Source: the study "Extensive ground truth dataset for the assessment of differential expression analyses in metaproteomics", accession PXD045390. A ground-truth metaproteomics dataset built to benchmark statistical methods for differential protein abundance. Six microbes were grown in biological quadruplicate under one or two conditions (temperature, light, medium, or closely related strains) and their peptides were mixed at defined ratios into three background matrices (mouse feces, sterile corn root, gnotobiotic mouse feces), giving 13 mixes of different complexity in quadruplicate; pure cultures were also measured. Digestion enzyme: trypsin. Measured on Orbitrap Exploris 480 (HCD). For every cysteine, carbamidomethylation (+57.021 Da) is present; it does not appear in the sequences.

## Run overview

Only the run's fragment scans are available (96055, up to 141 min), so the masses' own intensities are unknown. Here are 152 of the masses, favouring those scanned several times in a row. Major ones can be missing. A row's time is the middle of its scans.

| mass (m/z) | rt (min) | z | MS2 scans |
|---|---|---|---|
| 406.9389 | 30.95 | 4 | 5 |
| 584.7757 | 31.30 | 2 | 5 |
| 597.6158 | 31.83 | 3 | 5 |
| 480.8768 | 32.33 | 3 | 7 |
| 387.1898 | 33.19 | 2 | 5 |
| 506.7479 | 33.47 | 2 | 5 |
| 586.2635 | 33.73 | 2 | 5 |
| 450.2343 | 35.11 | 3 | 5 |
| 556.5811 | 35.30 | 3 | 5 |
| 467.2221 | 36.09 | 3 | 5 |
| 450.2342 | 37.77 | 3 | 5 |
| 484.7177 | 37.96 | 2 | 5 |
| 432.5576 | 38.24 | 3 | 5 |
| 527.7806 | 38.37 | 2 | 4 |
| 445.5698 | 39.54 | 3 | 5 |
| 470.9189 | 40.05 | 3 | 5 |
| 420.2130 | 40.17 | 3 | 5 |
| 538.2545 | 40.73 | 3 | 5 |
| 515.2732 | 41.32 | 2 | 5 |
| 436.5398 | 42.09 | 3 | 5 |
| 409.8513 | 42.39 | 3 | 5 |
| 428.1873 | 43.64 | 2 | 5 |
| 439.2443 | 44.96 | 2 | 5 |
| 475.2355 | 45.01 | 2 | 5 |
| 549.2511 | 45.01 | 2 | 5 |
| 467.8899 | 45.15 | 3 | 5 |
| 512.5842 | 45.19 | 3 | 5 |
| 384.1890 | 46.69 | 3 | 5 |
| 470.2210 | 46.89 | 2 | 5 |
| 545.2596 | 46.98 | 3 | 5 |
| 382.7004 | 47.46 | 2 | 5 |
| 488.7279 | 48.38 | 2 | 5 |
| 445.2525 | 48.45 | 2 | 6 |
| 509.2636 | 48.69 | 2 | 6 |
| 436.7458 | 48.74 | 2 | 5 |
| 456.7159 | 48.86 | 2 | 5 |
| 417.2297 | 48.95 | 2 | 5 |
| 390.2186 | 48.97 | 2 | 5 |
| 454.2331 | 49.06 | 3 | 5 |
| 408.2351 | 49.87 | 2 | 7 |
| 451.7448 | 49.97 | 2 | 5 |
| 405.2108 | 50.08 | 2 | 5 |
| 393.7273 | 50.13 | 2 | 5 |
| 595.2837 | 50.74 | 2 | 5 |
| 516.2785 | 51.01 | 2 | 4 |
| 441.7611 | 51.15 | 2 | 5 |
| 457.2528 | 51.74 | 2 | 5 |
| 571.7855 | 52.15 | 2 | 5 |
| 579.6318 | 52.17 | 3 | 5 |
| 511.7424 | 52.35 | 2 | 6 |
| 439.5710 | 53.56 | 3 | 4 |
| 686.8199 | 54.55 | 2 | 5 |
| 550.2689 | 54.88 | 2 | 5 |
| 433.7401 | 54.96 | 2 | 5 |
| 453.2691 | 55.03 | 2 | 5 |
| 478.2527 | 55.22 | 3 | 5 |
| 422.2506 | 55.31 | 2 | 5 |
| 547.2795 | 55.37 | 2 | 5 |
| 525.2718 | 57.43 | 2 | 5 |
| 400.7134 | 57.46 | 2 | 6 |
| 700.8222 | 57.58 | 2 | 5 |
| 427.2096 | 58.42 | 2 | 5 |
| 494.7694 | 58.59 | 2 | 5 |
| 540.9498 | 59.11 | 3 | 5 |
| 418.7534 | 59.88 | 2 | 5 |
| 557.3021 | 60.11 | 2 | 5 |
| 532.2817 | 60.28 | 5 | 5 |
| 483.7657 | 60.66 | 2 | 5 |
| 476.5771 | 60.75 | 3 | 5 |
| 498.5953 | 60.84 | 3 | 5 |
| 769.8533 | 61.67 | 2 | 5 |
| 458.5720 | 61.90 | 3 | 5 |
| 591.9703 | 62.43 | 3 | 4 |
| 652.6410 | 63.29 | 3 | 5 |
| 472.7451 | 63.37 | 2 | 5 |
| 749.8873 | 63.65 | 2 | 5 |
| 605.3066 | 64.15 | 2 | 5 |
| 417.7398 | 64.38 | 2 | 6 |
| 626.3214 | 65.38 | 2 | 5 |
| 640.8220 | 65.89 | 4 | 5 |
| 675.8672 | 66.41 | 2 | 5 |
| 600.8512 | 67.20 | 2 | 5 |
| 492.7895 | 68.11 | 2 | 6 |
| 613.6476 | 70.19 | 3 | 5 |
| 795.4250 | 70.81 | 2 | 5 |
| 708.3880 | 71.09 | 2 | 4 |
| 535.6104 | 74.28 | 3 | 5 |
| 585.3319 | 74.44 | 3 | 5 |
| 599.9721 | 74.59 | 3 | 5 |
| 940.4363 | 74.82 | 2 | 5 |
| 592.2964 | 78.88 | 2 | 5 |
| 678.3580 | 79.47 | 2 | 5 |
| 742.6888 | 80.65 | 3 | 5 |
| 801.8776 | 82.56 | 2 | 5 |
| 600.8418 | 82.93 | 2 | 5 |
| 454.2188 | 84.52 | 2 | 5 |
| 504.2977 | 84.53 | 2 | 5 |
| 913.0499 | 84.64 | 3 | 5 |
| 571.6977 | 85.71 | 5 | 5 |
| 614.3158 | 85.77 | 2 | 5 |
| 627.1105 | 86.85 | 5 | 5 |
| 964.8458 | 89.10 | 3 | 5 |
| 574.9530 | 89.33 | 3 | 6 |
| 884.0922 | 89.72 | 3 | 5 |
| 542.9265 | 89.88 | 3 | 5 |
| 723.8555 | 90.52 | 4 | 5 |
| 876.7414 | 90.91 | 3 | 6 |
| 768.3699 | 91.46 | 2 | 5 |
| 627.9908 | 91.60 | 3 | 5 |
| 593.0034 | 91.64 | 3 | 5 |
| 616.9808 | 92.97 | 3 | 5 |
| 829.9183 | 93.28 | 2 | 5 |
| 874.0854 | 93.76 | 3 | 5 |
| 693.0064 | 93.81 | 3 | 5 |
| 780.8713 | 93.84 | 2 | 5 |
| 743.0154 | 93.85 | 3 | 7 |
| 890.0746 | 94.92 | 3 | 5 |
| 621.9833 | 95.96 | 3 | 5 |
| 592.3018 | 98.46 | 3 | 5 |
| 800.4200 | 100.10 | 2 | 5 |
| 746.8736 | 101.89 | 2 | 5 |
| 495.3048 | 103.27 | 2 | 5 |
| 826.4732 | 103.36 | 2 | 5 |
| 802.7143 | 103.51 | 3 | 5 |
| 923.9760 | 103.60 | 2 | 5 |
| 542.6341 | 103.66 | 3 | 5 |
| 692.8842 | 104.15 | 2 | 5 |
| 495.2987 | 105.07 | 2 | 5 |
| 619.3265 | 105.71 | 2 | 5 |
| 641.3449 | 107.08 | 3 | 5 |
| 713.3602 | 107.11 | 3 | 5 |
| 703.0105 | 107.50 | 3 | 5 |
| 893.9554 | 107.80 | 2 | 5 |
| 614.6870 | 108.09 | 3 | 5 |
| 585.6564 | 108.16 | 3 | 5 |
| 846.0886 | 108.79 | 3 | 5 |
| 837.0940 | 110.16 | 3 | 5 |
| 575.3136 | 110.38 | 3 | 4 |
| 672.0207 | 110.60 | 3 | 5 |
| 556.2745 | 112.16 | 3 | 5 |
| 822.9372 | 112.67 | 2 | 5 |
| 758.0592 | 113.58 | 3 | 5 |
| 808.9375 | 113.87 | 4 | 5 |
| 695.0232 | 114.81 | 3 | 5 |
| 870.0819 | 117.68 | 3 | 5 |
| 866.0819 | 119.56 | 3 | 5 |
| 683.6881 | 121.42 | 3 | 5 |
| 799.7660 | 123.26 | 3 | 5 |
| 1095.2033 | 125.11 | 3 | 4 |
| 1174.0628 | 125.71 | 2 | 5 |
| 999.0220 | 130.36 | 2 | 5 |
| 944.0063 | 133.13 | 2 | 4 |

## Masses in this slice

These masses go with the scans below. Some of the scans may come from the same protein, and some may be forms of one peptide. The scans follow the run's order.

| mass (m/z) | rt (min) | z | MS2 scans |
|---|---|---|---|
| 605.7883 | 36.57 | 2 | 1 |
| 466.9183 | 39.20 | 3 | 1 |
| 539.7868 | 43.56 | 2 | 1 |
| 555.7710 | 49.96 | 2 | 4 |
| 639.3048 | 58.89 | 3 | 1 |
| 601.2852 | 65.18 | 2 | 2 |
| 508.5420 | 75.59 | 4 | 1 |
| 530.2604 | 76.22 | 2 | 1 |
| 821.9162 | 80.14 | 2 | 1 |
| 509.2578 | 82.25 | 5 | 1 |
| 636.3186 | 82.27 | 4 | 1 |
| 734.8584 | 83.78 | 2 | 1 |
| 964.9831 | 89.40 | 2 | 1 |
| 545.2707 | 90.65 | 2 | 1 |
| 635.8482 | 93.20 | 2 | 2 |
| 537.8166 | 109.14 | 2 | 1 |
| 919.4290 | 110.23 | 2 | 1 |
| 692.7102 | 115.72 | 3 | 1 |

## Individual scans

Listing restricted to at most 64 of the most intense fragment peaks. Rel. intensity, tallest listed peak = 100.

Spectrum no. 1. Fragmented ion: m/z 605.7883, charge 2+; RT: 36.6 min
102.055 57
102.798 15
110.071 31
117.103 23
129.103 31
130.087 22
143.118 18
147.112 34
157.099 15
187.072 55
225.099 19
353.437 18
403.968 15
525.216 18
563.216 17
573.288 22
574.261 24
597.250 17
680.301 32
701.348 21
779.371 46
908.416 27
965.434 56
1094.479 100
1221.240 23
Sequence: no reliable match

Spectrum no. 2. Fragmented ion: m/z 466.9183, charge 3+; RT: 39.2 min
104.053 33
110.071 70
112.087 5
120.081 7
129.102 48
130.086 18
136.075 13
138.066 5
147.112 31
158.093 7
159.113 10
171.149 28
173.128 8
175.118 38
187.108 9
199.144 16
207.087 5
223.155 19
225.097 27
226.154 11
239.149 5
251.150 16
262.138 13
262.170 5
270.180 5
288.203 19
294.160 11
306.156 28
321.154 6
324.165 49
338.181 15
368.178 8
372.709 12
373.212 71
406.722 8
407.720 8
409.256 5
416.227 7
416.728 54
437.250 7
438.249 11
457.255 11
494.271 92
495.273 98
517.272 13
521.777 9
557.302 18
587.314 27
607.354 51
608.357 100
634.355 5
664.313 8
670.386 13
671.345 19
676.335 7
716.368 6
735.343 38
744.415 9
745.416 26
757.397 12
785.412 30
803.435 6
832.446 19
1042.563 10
Sequence: MPKPTKEPSDLR 85% / other 15%
Identified fragments: 104.053 is imm M, 112.087 is imm R-17, 158.093 is y1-17, 175.118 is y1, 288.203 is y2, 294.160 is y5^2, 406.722 is b7^2, 521.777 is y9^2, 587.314 is y5, 634.355 is y11^2, 716.368 is y6, 1042.563 is y9
Probable second peptide in the scan: VSHIGVYR (2+), giving 187.108 is b2, 324.165 is b3, 338.181 is y2, 437.250 is b4, 494.271 is b5, 607.354 is y5, 744.415 is y6

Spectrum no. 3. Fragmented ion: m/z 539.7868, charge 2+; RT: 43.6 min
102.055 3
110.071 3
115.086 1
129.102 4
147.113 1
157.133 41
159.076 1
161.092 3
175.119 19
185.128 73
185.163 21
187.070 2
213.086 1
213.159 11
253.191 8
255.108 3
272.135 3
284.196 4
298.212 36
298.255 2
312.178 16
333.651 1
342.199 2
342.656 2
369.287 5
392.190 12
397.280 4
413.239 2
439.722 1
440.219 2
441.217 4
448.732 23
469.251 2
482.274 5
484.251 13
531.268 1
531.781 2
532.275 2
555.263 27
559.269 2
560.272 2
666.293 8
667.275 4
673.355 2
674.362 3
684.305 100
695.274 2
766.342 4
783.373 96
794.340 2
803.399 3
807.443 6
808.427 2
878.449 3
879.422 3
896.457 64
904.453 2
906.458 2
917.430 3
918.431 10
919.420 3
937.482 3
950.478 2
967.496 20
Sequence: LALPENEHR 99%
Identified fragments: 102.055 is imm E, 110.071 is imm H, 157.133 is a2, 175.119 is y1, 185.128 is b2, 298.212 is b3, 312.178 is y2, 333.651 is y5-18^2, 342.656 is y5^2, 441.217 is y3, 531.268 is prec-17^2, 555.263 is y4, 666.293 is y5-18, 667.275 is y5-17, 684.305 is y5, 904.453 is b8

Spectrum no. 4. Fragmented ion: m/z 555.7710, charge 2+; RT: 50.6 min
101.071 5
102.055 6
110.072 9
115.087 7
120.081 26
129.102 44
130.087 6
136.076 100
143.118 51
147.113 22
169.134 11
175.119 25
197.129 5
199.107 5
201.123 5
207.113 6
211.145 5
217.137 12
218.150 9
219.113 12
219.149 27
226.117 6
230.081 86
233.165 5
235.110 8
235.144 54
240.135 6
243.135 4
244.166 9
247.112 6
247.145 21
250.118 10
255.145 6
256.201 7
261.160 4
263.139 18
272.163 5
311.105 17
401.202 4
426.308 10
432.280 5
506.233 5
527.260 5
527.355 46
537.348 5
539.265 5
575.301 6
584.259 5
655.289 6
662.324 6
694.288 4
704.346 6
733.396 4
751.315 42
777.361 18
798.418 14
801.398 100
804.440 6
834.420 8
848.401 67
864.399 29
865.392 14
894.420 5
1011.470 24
Sequence: VYADDDTLAK 99%
Identified fragments: 129.102 is y1-18, 130.087 is y1-17, 136.076 is imm Y, 147.113 is y1, 201.123 is y2-17, 218.150 is y2, 235.144 is a2, 263.139 is b2, 401.202 is int DTLA, 432.280 is y4, 506.233 is y9^2, 777.361 is y7, 848.401 is y8, 1011.470 is y9

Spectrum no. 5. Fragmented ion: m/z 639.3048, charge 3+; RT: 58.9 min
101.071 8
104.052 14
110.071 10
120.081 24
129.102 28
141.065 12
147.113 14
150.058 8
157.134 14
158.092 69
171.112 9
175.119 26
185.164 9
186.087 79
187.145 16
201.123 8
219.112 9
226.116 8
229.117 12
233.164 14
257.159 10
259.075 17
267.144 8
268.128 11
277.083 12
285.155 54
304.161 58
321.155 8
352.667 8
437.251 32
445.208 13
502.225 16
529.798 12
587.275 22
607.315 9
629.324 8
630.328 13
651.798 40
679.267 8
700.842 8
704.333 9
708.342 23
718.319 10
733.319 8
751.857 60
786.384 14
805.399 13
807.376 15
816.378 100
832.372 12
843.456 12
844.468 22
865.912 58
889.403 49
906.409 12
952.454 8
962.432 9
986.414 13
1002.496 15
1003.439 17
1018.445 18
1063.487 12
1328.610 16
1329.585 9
Sequence: NAVESIEAVPSDERDER 99%
Identified fragments: 158.092 is a2, 171.112 is int AV, 175.119 is y1, 186.087 is b2, 201.123 is int SI, 229.117 is int VE, 257.159 is a3, 267.144 is b3-18, 268.128 is b3-17, 285.155 is b3, 304.161 is y2, 352.667 is y5^2, 502.225 is y8^2, 587.275 is y10^2, 651.798 is y11^2, 704.333 is y5, 708.342 is y12^2, 751.857 is y13^2, 807.376 is y14-18^2, 816.378 is y14^2, 865.912 is y15^2, 986.414 is y8-17, 1003.439 is y8

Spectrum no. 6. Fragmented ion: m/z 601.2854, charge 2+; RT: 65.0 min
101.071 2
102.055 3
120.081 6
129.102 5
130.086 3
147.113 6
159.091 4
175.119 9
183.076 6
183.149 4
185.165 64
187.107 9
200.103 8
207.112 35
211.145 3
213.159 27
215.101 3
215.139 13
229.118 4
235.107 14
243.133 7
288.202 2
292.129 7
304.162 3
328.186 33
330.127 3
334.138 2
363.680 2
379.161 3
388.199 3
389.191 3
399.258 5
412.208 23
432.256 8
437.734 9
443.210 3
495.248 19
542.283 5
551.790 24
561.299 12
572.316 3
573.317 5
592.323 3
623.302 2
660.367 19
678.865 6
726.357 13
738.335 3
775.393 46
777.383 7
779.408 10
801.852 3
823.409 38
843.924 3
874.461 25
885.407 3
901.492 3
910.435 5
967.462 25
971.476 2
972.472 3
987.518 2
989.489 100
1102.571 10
Sequence: SFGSPPYYGAR 99%
Identified fragments: 120.081 is imm F, 175.119 is y1, 207.112 is a2, 235.107 is b2, 292.129 is b3, 363.680 is y6^2, 379.161 is b4, 412.208 is y7^2, 726.357 is y6, 823.409 is y7, 910.435 is y8, 967.462 is y9

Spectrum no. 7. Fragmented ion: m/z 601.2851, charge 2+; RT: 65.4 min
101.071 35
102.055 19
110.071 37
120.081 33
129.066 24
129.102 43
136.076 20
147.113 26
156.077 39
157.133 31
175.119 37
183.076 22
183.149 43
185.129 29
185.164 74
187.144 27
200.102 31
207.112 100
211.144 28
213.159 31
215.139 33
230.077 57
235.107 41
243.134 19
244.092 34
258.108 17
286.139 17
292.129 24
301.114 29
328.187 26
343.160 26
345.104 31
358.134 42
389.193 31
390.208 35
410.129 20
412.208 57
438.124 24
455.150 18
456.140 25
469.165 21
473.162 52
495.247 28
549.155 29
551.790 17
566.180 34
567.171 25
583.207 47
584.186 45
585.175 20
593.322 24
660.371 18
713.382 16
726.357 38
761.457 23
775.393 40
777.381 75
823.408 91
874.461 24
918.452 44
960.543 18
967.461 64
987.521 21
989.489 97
The same precursor as scan 6 and at about the same time. Shared peaks include scan 6's b2, b3, y1, y6, y7, y7^2 and y9.
Sequence: SFGSPPYYGAR 99%
Identified fragments: 120.081 is imm F, 136.076 is imm Y, 175.119 is y1, 207.112 is a2, 235.107 is b2, 292.129 is b3, 412.208 is y7^2, 726.357 is y6, 823.408 is y7, 967.461 is y9

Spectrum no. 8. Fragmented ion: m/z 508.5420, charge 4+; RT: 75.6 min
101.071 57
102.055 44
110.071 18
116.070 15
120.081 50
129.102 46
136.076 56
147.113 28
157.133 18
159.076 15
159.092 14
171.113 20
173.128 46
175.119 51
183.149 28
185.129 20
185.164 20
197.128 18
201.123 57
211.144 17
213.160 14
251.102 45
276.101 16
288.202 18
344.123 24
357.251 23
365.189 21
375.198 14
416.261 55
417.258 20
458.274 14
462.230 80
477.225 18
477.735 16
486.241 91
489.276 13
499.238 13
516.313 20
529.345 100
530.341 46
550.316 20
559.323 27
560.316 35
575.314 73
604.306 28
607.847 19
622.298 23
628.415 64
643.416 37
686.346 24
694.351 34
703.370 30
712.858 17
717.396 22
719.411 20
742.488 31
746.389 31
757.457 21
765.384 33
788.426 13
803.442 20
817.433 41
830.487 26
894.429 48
Sequence: IAHEIKNPLTPIQLSAER as its M+1 isotope 90%
Identified fragments: 101.071 is imm Q, 102.055 is imm E, 110.071 is imm H, 157.133 is a2, 175.119 is y1, 185.129 is b2, 375.198 is y3, 462.230 is y4, 550.316 is b10-18^2, 559.323 is b10^2, 575.314 is y5, 607.847 is b11^2, 686.346 is y6-17, 703.370 is y6, 719.411 is b13-18^2

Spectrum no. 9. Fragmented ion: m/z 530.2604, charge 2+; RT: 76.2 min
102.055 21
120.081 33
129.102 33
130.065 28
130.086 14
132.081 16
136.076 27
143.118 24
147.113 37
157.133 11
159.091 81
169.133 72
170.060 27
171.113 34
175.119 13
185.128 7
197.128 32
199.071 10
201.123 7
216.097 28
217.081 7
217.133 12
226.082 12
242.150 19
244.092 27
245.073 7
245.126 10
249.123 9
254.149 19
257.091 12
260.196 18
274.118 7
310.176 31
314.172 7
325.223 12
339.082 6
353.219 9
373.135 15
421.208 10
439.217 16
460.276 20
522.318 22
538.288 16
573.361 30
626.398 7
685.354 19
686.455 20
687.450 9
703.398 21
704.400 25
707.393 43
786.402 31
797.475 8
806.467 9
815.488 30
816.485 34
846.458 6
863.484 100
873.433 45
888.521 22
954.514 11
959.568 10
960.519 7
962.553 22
Sequence: WSTFVEYK 99%
Identified fragments: 102.055 is imm E, 120.081 is imm F, 129.102 is y1-18, 130.086 is y1-17, 136.076 is imm Y, 147.113 is y1, 159.091 is imm W, 274.118 is b2, 310.176 is y2, 421.208 is y3-18, 439.217 is y3, 538.288 is y4, 685.354 is y5, 786.402 is y6, 873.433 is y7
Probable second peptide in the scan: NEEILAELK (2+), giving 244.092 is b2, 260.196 is y2, 373.135 is b3, 460.276 is y4, 573.361 is y5, 815.488 is y7

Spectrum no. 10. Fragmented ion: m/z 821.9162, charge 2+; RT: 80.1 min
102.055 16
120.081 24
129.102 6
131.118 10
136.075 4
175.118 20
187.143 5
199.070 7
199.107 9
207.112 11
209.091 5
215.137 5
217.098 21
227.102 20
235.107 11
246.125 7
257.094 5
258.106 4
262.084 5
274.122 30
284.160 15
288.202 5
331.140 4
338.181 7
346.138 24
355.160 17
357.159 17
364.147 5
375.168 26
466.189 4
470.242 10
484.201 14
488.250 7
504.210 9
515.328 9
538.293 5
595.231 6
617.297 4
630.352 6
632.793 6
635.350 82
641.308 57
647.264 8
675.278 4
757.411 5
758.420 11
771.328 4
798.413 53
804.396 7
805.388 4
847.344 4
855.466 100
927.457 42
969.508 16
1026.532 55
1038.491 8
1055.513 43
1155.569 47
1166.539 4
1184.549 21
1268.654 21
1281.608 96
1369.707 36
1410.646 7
Sequence: ICTIEGNPGADNILR 99%
Identified fragments: 102.055 is imm E, 175.118 is y1, 246.125 is a2, 274.122 is b2, 288.202 is y2, 357.159 is b3-18, 375.168 is b3, 470.242 is b4-18, 488.250 is b4, 504.210 is int CTIE, 515.328 is y4, 617.297 is b5, 630.352 is y5, 758.420 is y7, 771.328 is b7-17, 855.466 is y8, 969.508 is y9, 1026.532 is y10, 1155.569 is y11, 1268.654 is y12, 1369.707 is y13
Probable second peptide in the scan: FSEPEQEYPSLYR (2+), giving 235.107 is b2, 338.181 is y2, 364.147 is b3, 538.293 is y4, 635.350 is y5, 798.413 is y6, 847.344 is b7, 927.457 is y7, 1055.513 is y8, 1184.549 is y9, 1281.608 is y10, 1410.646 is y11

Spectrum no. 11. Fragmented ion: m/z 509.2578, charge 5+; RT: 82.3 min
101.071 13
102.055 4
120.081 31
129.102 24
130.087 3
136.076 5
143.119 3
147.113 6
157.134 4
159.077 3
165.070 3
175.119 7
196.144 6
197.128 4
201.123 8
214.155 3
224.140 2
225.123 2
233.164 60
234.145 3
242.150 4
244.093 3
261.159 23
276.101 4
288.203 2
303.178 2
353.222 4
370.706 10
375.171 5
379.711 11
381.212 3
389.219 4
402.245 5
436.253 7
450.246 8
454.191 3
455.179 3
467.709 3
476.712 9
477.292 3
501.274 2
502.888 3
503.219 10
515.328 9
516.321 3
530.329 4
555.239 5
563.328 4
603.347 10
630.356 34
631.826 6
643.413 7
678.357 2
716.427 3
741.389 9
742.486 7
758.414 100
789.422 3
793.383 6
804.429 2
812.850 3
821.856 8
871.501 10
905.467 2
Sequence: GDLHIDDHHTVEDTGIAIGQAISK 60% / other 40%
Identified fragments: 101.071 is imm Q, 102.055 is imm E, 129.102 is y1-18, 130.087 is y1-17, 147.113 is y1, 201.123 is y4-17^2, 234.145 is y2, 603.347 is y6, 716.427 is y7, 812.850 is b15-18^2, 821.856 is b15^2

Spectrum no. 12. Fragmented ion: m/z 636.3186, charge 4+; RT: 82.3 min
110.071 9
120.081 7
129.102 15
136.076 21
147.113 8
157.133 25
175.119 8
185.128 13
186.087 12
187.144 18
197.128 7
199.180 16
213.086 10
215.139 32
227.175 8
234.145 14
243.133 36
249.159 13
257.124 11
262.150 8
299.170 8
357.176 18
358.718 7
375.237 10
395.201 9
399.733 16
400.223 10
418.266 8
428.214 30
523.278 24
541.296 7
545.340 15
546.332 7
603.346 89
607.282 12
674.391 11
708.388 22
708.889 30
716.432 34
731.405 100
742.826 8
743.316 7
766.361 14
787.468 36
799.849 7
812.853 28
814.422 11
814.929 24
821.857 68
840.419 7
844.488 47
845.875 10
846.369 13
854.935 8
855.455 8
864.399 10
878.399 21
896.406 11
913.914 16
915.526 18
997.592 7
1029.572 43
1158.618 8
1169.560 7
Sequence: GDLHIDDHHTVEDTGIAIGQAISK 90%
Identified fragments: 110.071 is imm H, 129.102 is y1-18, 147.113 is y1, 234.145 is y2, 257.124 is int GQA, 299.170 is int IGQ, 358.718 is y7^2, 418.266 is y4, 603.346 is y6, 716.432 is y7, 742.826 is b13^2, 787.468 is y8, 812.853 is b15-18^2, 821.857 is b15^2, 878.399 is b16^2, 913.914 is b17^2
Probable second peptide in the scan: IENALGEAVLSR (2+), giving 175.119 is y1, 243.133 is b2, 262.150 is y2, 357.176 is b3, 375.237 is y3, 428.214 is b4, 541.296 is b5, 545.340 is y5, 731.405 is y7, 844.488 is y8, 915.526 is y9, 1029.572 is y10, 1158.618 is y11

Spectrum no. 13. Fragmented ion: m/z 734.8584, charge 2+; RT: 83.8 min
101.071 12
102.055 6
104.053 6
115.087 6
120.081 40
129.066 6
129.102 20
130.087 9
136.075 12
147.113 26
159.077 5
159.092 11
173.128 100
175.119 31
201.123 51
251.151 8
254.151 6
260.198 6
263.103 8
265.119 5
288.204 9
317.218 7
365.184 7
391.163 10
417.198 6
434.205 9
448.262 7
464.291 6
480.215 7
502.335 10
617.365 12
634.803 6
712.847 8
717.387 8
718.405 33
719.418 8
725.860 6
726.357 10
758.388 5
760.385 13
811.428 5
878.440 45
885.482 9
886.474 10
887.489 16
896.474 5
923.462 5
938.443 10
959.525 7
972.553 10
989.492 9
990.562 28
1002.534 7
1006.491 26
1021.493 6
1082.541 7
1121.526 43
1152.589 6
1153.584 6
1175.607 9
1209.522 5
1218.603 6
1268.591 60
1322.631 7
Sequence: TVFDQCTDTIIR 99%
Identified fragments: 101.071 is imm Q, 120.081 is imm F, 173.128 is a2, 175.119 is y1, 201.123 is b2, 263.103 is int FD, 288.204 is y2, 391.163 is int FDQ, 502.335 is y4, 617.365 is y5, 634.803 is y10^2, 718.405 is y6, 725.860 is prec-18^2, 726.357 is prec-18^2 isotope, 878.440 is y7, 1006.491 is y8, 1121.526 is y9, 1268.591 is y10

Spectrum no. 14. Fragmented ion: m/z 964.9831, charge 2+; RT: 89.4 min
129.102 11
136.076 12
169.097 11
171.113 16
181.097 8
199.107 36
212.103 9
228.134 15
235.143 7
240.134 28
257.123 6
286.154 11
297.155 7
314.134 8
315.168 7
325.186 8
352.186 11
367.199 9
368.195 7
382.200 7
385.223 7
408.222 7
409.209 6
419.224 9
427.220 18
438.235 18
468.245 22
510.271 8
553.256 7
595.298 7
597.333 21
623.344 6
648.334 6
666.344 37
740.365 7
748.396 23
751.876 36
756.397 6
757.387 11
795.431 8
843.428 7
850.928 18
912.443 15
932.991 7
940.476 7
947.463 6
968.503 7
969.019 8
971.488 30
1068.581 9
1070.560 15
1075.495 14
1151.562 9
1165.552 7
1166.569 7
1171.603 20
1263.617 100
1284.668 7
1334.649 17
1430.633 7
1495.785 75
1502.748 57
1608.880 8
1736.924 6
Sequence: LDPTPAAPAANDKESVYGL 90%
Identified fragments: 136.076 is imm Y, 171.113 is y2-18, 240.134 is int PAA, 257.123 is int AAN, 314.134 is int DPT, 352.186 is y3, 367.199 is int PTPA, 408.222 is int PAAPA, 409.209 is b4-18, 427.220 is b4, 438.235 is int PTPAA, 648.334 is b7-18, 666.344 is b7, 751.876 is y15^2, 795.431 is y7, 850.928 is y17^2, 1166.569 is y11, 1263.617 is y12, 1334.649 is y13, 1502.748 is y15
Probable second peptide in the scan: INSASANVTVAGAGALPNLTVGASHTVSGQK (3+), giving 228.134 is b2, 315.168 is b3, 419.224 is y4, 756.397 is y7, 757.387 is b8, 843.428 is y8, 971.488 is y10, 1070.560 is y11, 1171.603 is y12, 1495.785 is y15, 1736.924 is y18

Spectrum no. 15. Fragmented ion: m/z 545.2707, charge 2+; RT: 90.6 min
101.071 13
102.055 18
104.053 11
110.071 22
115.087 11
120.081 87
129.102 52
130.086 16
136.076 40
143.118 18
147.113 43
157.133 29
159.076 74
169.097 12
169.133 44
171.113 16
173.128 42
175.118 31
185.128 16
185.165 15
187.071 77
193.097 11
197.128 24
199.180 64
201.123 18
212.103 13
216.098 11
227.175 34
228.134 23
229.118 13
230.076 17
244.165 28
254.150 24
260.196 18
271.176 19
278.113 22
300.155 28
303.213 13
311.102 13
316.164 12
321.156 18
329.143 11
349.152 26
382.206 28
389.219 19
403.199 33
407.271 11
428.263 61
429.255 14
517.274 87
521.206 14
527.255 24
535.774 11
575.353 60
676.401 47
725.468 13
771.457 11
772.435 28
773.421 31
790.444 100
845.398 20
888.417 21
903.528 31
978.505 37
Sequence: unassigned
Seems to contain ions of: DALNTPAFLK (2+), giving 147.113 is y1, 187.071 is b2, 260.196 is y2, 300.155 is b3, 575.353 is y5, 676.401 is y6, 790.444 is y7, 903.528 is y8

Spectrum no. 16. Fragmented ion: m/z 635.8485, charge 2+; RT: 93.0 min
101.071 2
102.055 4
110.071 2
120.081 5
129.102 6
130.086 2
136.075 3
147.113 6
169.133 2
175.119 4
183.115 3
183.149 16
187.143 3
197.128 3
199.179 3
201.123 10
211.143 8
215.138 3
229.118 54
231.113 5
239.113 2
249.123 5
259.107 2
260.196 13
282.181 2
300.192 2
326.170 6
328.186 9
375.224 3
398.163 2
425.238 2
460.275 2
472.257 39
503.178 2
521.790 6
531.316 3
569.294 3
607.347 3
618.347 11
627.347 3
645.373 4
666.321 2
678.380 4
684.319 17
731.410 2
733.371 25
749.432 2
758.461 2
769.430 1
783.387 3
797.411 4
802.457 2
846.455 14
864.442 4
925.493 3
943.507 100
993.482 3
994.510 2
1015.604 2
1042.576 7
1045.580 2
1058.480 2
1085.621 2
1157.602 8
Sequence: IDVPIDSGVDLK 99%
Identified fragments: 129.102 is y1-18, 130.086 is y1-17, 147.113 is y1, 169.133 is int VP-28, 183.149 is int PI-28, 197.128 is int VP, 201.123 is a2, 211.143 is int PI, 229.118 is b2, 260.196 is y2, 300.192 is a3, 326.170 is int PID, 328.186 is b3, 375.224 is y3, 425.238 is b4, 472.257 is y9^2, 521.790 is y10^2, 531.316 is y5, 569.294 is int PIDSGV, 618.347 is y6, 733.371 is y7, 846.455 is y8, 925.493 is y9-18, 943.507 is y9, 993.482 is b10-18, 1042.576 is y10, 1157.602 is y11

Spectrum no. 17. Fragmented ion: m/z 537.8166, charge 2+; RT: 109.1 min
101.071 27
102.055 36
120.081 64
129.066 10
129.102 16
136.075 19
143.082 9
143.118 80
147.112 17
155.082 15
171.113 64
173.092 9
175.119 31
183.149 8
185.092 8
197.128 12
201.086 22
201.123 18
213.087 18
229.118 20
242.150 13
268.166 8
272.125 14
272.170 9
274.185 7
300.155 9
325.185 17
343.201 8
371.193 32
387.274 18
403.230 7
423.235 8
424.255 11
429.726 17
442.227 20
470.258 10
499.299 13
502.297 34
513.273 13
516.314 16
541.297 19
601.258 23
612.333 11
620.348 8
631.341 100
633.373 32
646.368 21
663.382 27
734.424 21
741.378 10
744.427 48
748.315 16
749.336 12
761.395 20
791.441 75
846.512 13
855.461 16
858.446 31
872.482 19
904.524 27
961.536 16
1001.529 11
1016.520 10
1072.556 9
Sequence: GLLGAFLVER 99%
Identified fragments: 102.055 is imm E, 120.081 is imm F, 143.118 is a2, 171.113 is b2, 175.119 is y1, 403.230 is y3, 516.314 is y4, 663.382 is y5, 734.424 is y6, 791.441 is y7, 904.524 is y8
Probable second peptide in the scan: VAAEVAAEQIEDLVR (3+), giving 242.150 is b3, 274.185 is y2, 371.193 is b4, 387.274 is y3, 470.258 is b5, 502.297 is y4, 541.297 is b6, 612.333 is b7, 631.341 is y5, 741.378 is b8, 744.427 is y6, 872.482 is y7, 1001.529 is y8, 1072.556 is y9

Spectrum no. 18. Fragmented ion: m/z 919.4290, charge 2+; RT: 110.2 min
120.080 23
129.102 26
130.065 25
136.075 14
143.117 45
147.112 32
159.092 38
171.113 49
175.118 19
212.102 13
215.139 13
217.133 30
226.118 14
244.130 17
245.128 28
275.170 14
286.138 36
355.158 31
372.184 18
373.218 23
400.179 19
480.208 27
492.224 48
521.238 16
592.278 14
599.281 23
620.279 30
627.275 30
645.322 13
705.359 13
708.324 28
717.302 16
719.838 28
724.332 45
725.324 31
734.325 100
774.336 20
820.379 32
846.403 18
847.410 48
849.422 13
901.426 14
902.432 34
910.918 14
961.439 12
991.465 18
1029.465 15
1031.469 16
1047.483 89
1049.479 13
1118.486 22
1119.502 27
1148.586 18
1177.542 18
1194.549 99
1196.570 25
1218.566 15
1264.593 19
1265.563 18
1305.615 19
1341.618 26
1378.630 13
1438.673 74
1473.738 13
Sequence: GLDNPFFEAINQGCQK 99%
Identified fragments: 120.080 is imm F, 129.102 is y1-18, 143.117 is a2, 147.112 is y1, 171.113 is b2, 212.102 is int NP, 217.133 is int PF-28, 245.128 is int PF, 275.170 is y2, 286.138 is b3, 372.184 is a4, 400.179 is b4, 480.208 is b5-17, 492.224 is y4, 521.238 is int PFFE, 620.279 is y5, 627.275 is b6-17, 705.359 is int PFFEAI, 717.302 is y6-17, 719.838 is y12^2, 734.325 is y6, 774.336 is b7-17, 847.410 is y7, 901.426 is y8-17, 910.918 is prec-17^2, 1029.465 is y9-18, 1047.483 is y9, 1177.542 is y10-17, 1194.549 is y10, 1218.566 is b11, 1341.618 is y11, 1438.673 is y12

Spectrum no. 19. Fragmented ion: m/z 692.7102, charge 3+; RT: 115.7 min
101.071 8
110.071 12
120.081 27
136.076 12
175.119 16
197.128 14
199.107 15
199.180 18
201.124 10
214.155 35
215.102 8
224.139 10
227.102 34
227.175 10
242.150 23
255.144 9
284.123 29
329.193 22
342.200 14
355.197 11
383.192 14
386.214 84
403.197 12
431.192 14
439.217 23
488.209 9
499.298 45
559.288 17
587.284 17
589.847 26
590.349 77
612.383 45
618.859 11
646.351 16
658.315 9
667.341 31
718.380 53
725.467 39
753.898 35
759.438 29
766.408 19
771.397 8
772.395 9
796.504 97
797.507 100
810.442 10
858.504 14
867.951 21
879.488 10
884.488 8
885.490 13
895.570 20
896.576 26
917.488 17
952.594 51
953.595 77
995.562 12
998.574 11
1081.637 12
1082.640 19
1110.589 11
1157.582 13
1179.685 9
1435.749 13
Sequence: QLVDIAPEVDHVLTEAAVR as its M+1 isotope 99%
Identified fragments: 101.071 is a1, 110.071 is imm H, 175.119 is y1, 214.155 is a2, 224.139 is b2-18, 242.150 is b2, 439.217 is b4-17, 646.351 is y6, 718.380 is y13^2, 753.898 is y14^2, 759.438 is y7, 810.442 is y15^2, 858.504 is y8, 867.951 is y16^2, 917.488 is y17^2, 995.562 is y9, 1110.589 is y10, 1435.749 is y13

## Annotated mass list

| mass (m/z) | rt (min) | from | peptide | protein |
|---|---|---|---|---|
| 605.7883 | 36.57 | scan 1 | unknown | - |
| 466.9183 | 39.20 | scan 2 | MPKPTKEPSDLR | ntrY |
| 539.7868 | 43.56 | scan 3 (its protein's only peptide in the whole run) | LALPENEHR | Helix-turn-helix domain-containing protein (A0ABD7U6X9) (rests on one peptide) |
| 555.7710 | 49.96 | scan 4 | VYADDDTLAK | Lipid A oxidase (Q1MKZ0) |
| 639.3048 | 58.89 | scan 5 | NAVESIEAVPSDERDER | ntrY |
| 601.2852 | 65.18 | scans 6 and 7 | SFGSPPYYGAR | Lipid A oxidase (Q1MKZ0) |
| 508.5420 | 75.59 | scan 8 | IAHEIKNPLTPIQLSAER as its M+1 isotope | ntrY |
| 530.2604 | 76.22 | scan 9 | WSTFVEYK | Lipid A oxidase (Q1MKZ0) |
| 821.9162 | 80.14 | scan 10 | ICTIEGNPGADNILR | Substrate-binding protein component of ABC transporter (Q1MCK0) |
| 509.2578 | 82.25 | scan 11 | GDLHIDDHHTVEDTGIAIGQAISK (uncertain) | hisB, if the peptide is right |
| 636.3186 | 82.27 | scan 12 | GDLHIDDHHTVEDTGIAIGQAISK | hisB |
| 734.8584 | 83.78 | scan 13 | TVFDQCTDTIIR | ntrY |
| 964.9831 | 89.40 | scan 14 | LDPTPAAPAANDKESVYGL | ntrY |
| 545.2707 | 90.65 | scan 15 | unknown | - |
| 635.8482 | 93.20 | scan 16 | IDVPIDSGVDLK | Lipid A oxidase (Q1MKZ0) |
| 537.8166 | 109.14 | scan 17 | GLLGAFLVER | ntrY |
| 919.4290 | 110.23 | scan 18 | GLDNPFFEAINQGCQK | Substrate-binding protein component of ABC transporter (Q1MCK0) |
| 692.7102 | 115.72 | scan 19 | QLVDIAPEVDHVLTEAAVR as its M+1 isotope | ntrY |

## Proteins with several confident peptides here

- Scans 2, 5, 8, 13, 14, 17 and 19: 7 peptides of histidine kinase (ntrY, Q1MGZ4, Rhizobium johnstonii). These scans cover residues 196-205, 435-453, 515-532, 547-558, 576-587, 634-650 and 738-756 of its 756 residues.
- Scans 4, 6, 7, 9 and 16: 4 peptides of Lipid A oxidase (RL0868, Q1MKZ0, Rhizobium johnstonii). These scans cover residues 63-73, 97-106, 184-191 and 197-208 of its 224 residues.
- Scans 10 and 18: 2 peptides of Substrate-binding protein component of ABC transporter (RL3840, Q1MCK0, Rhizobium johnstonii). These scans cover residues 31-46 and 155-169 of its 328 residues.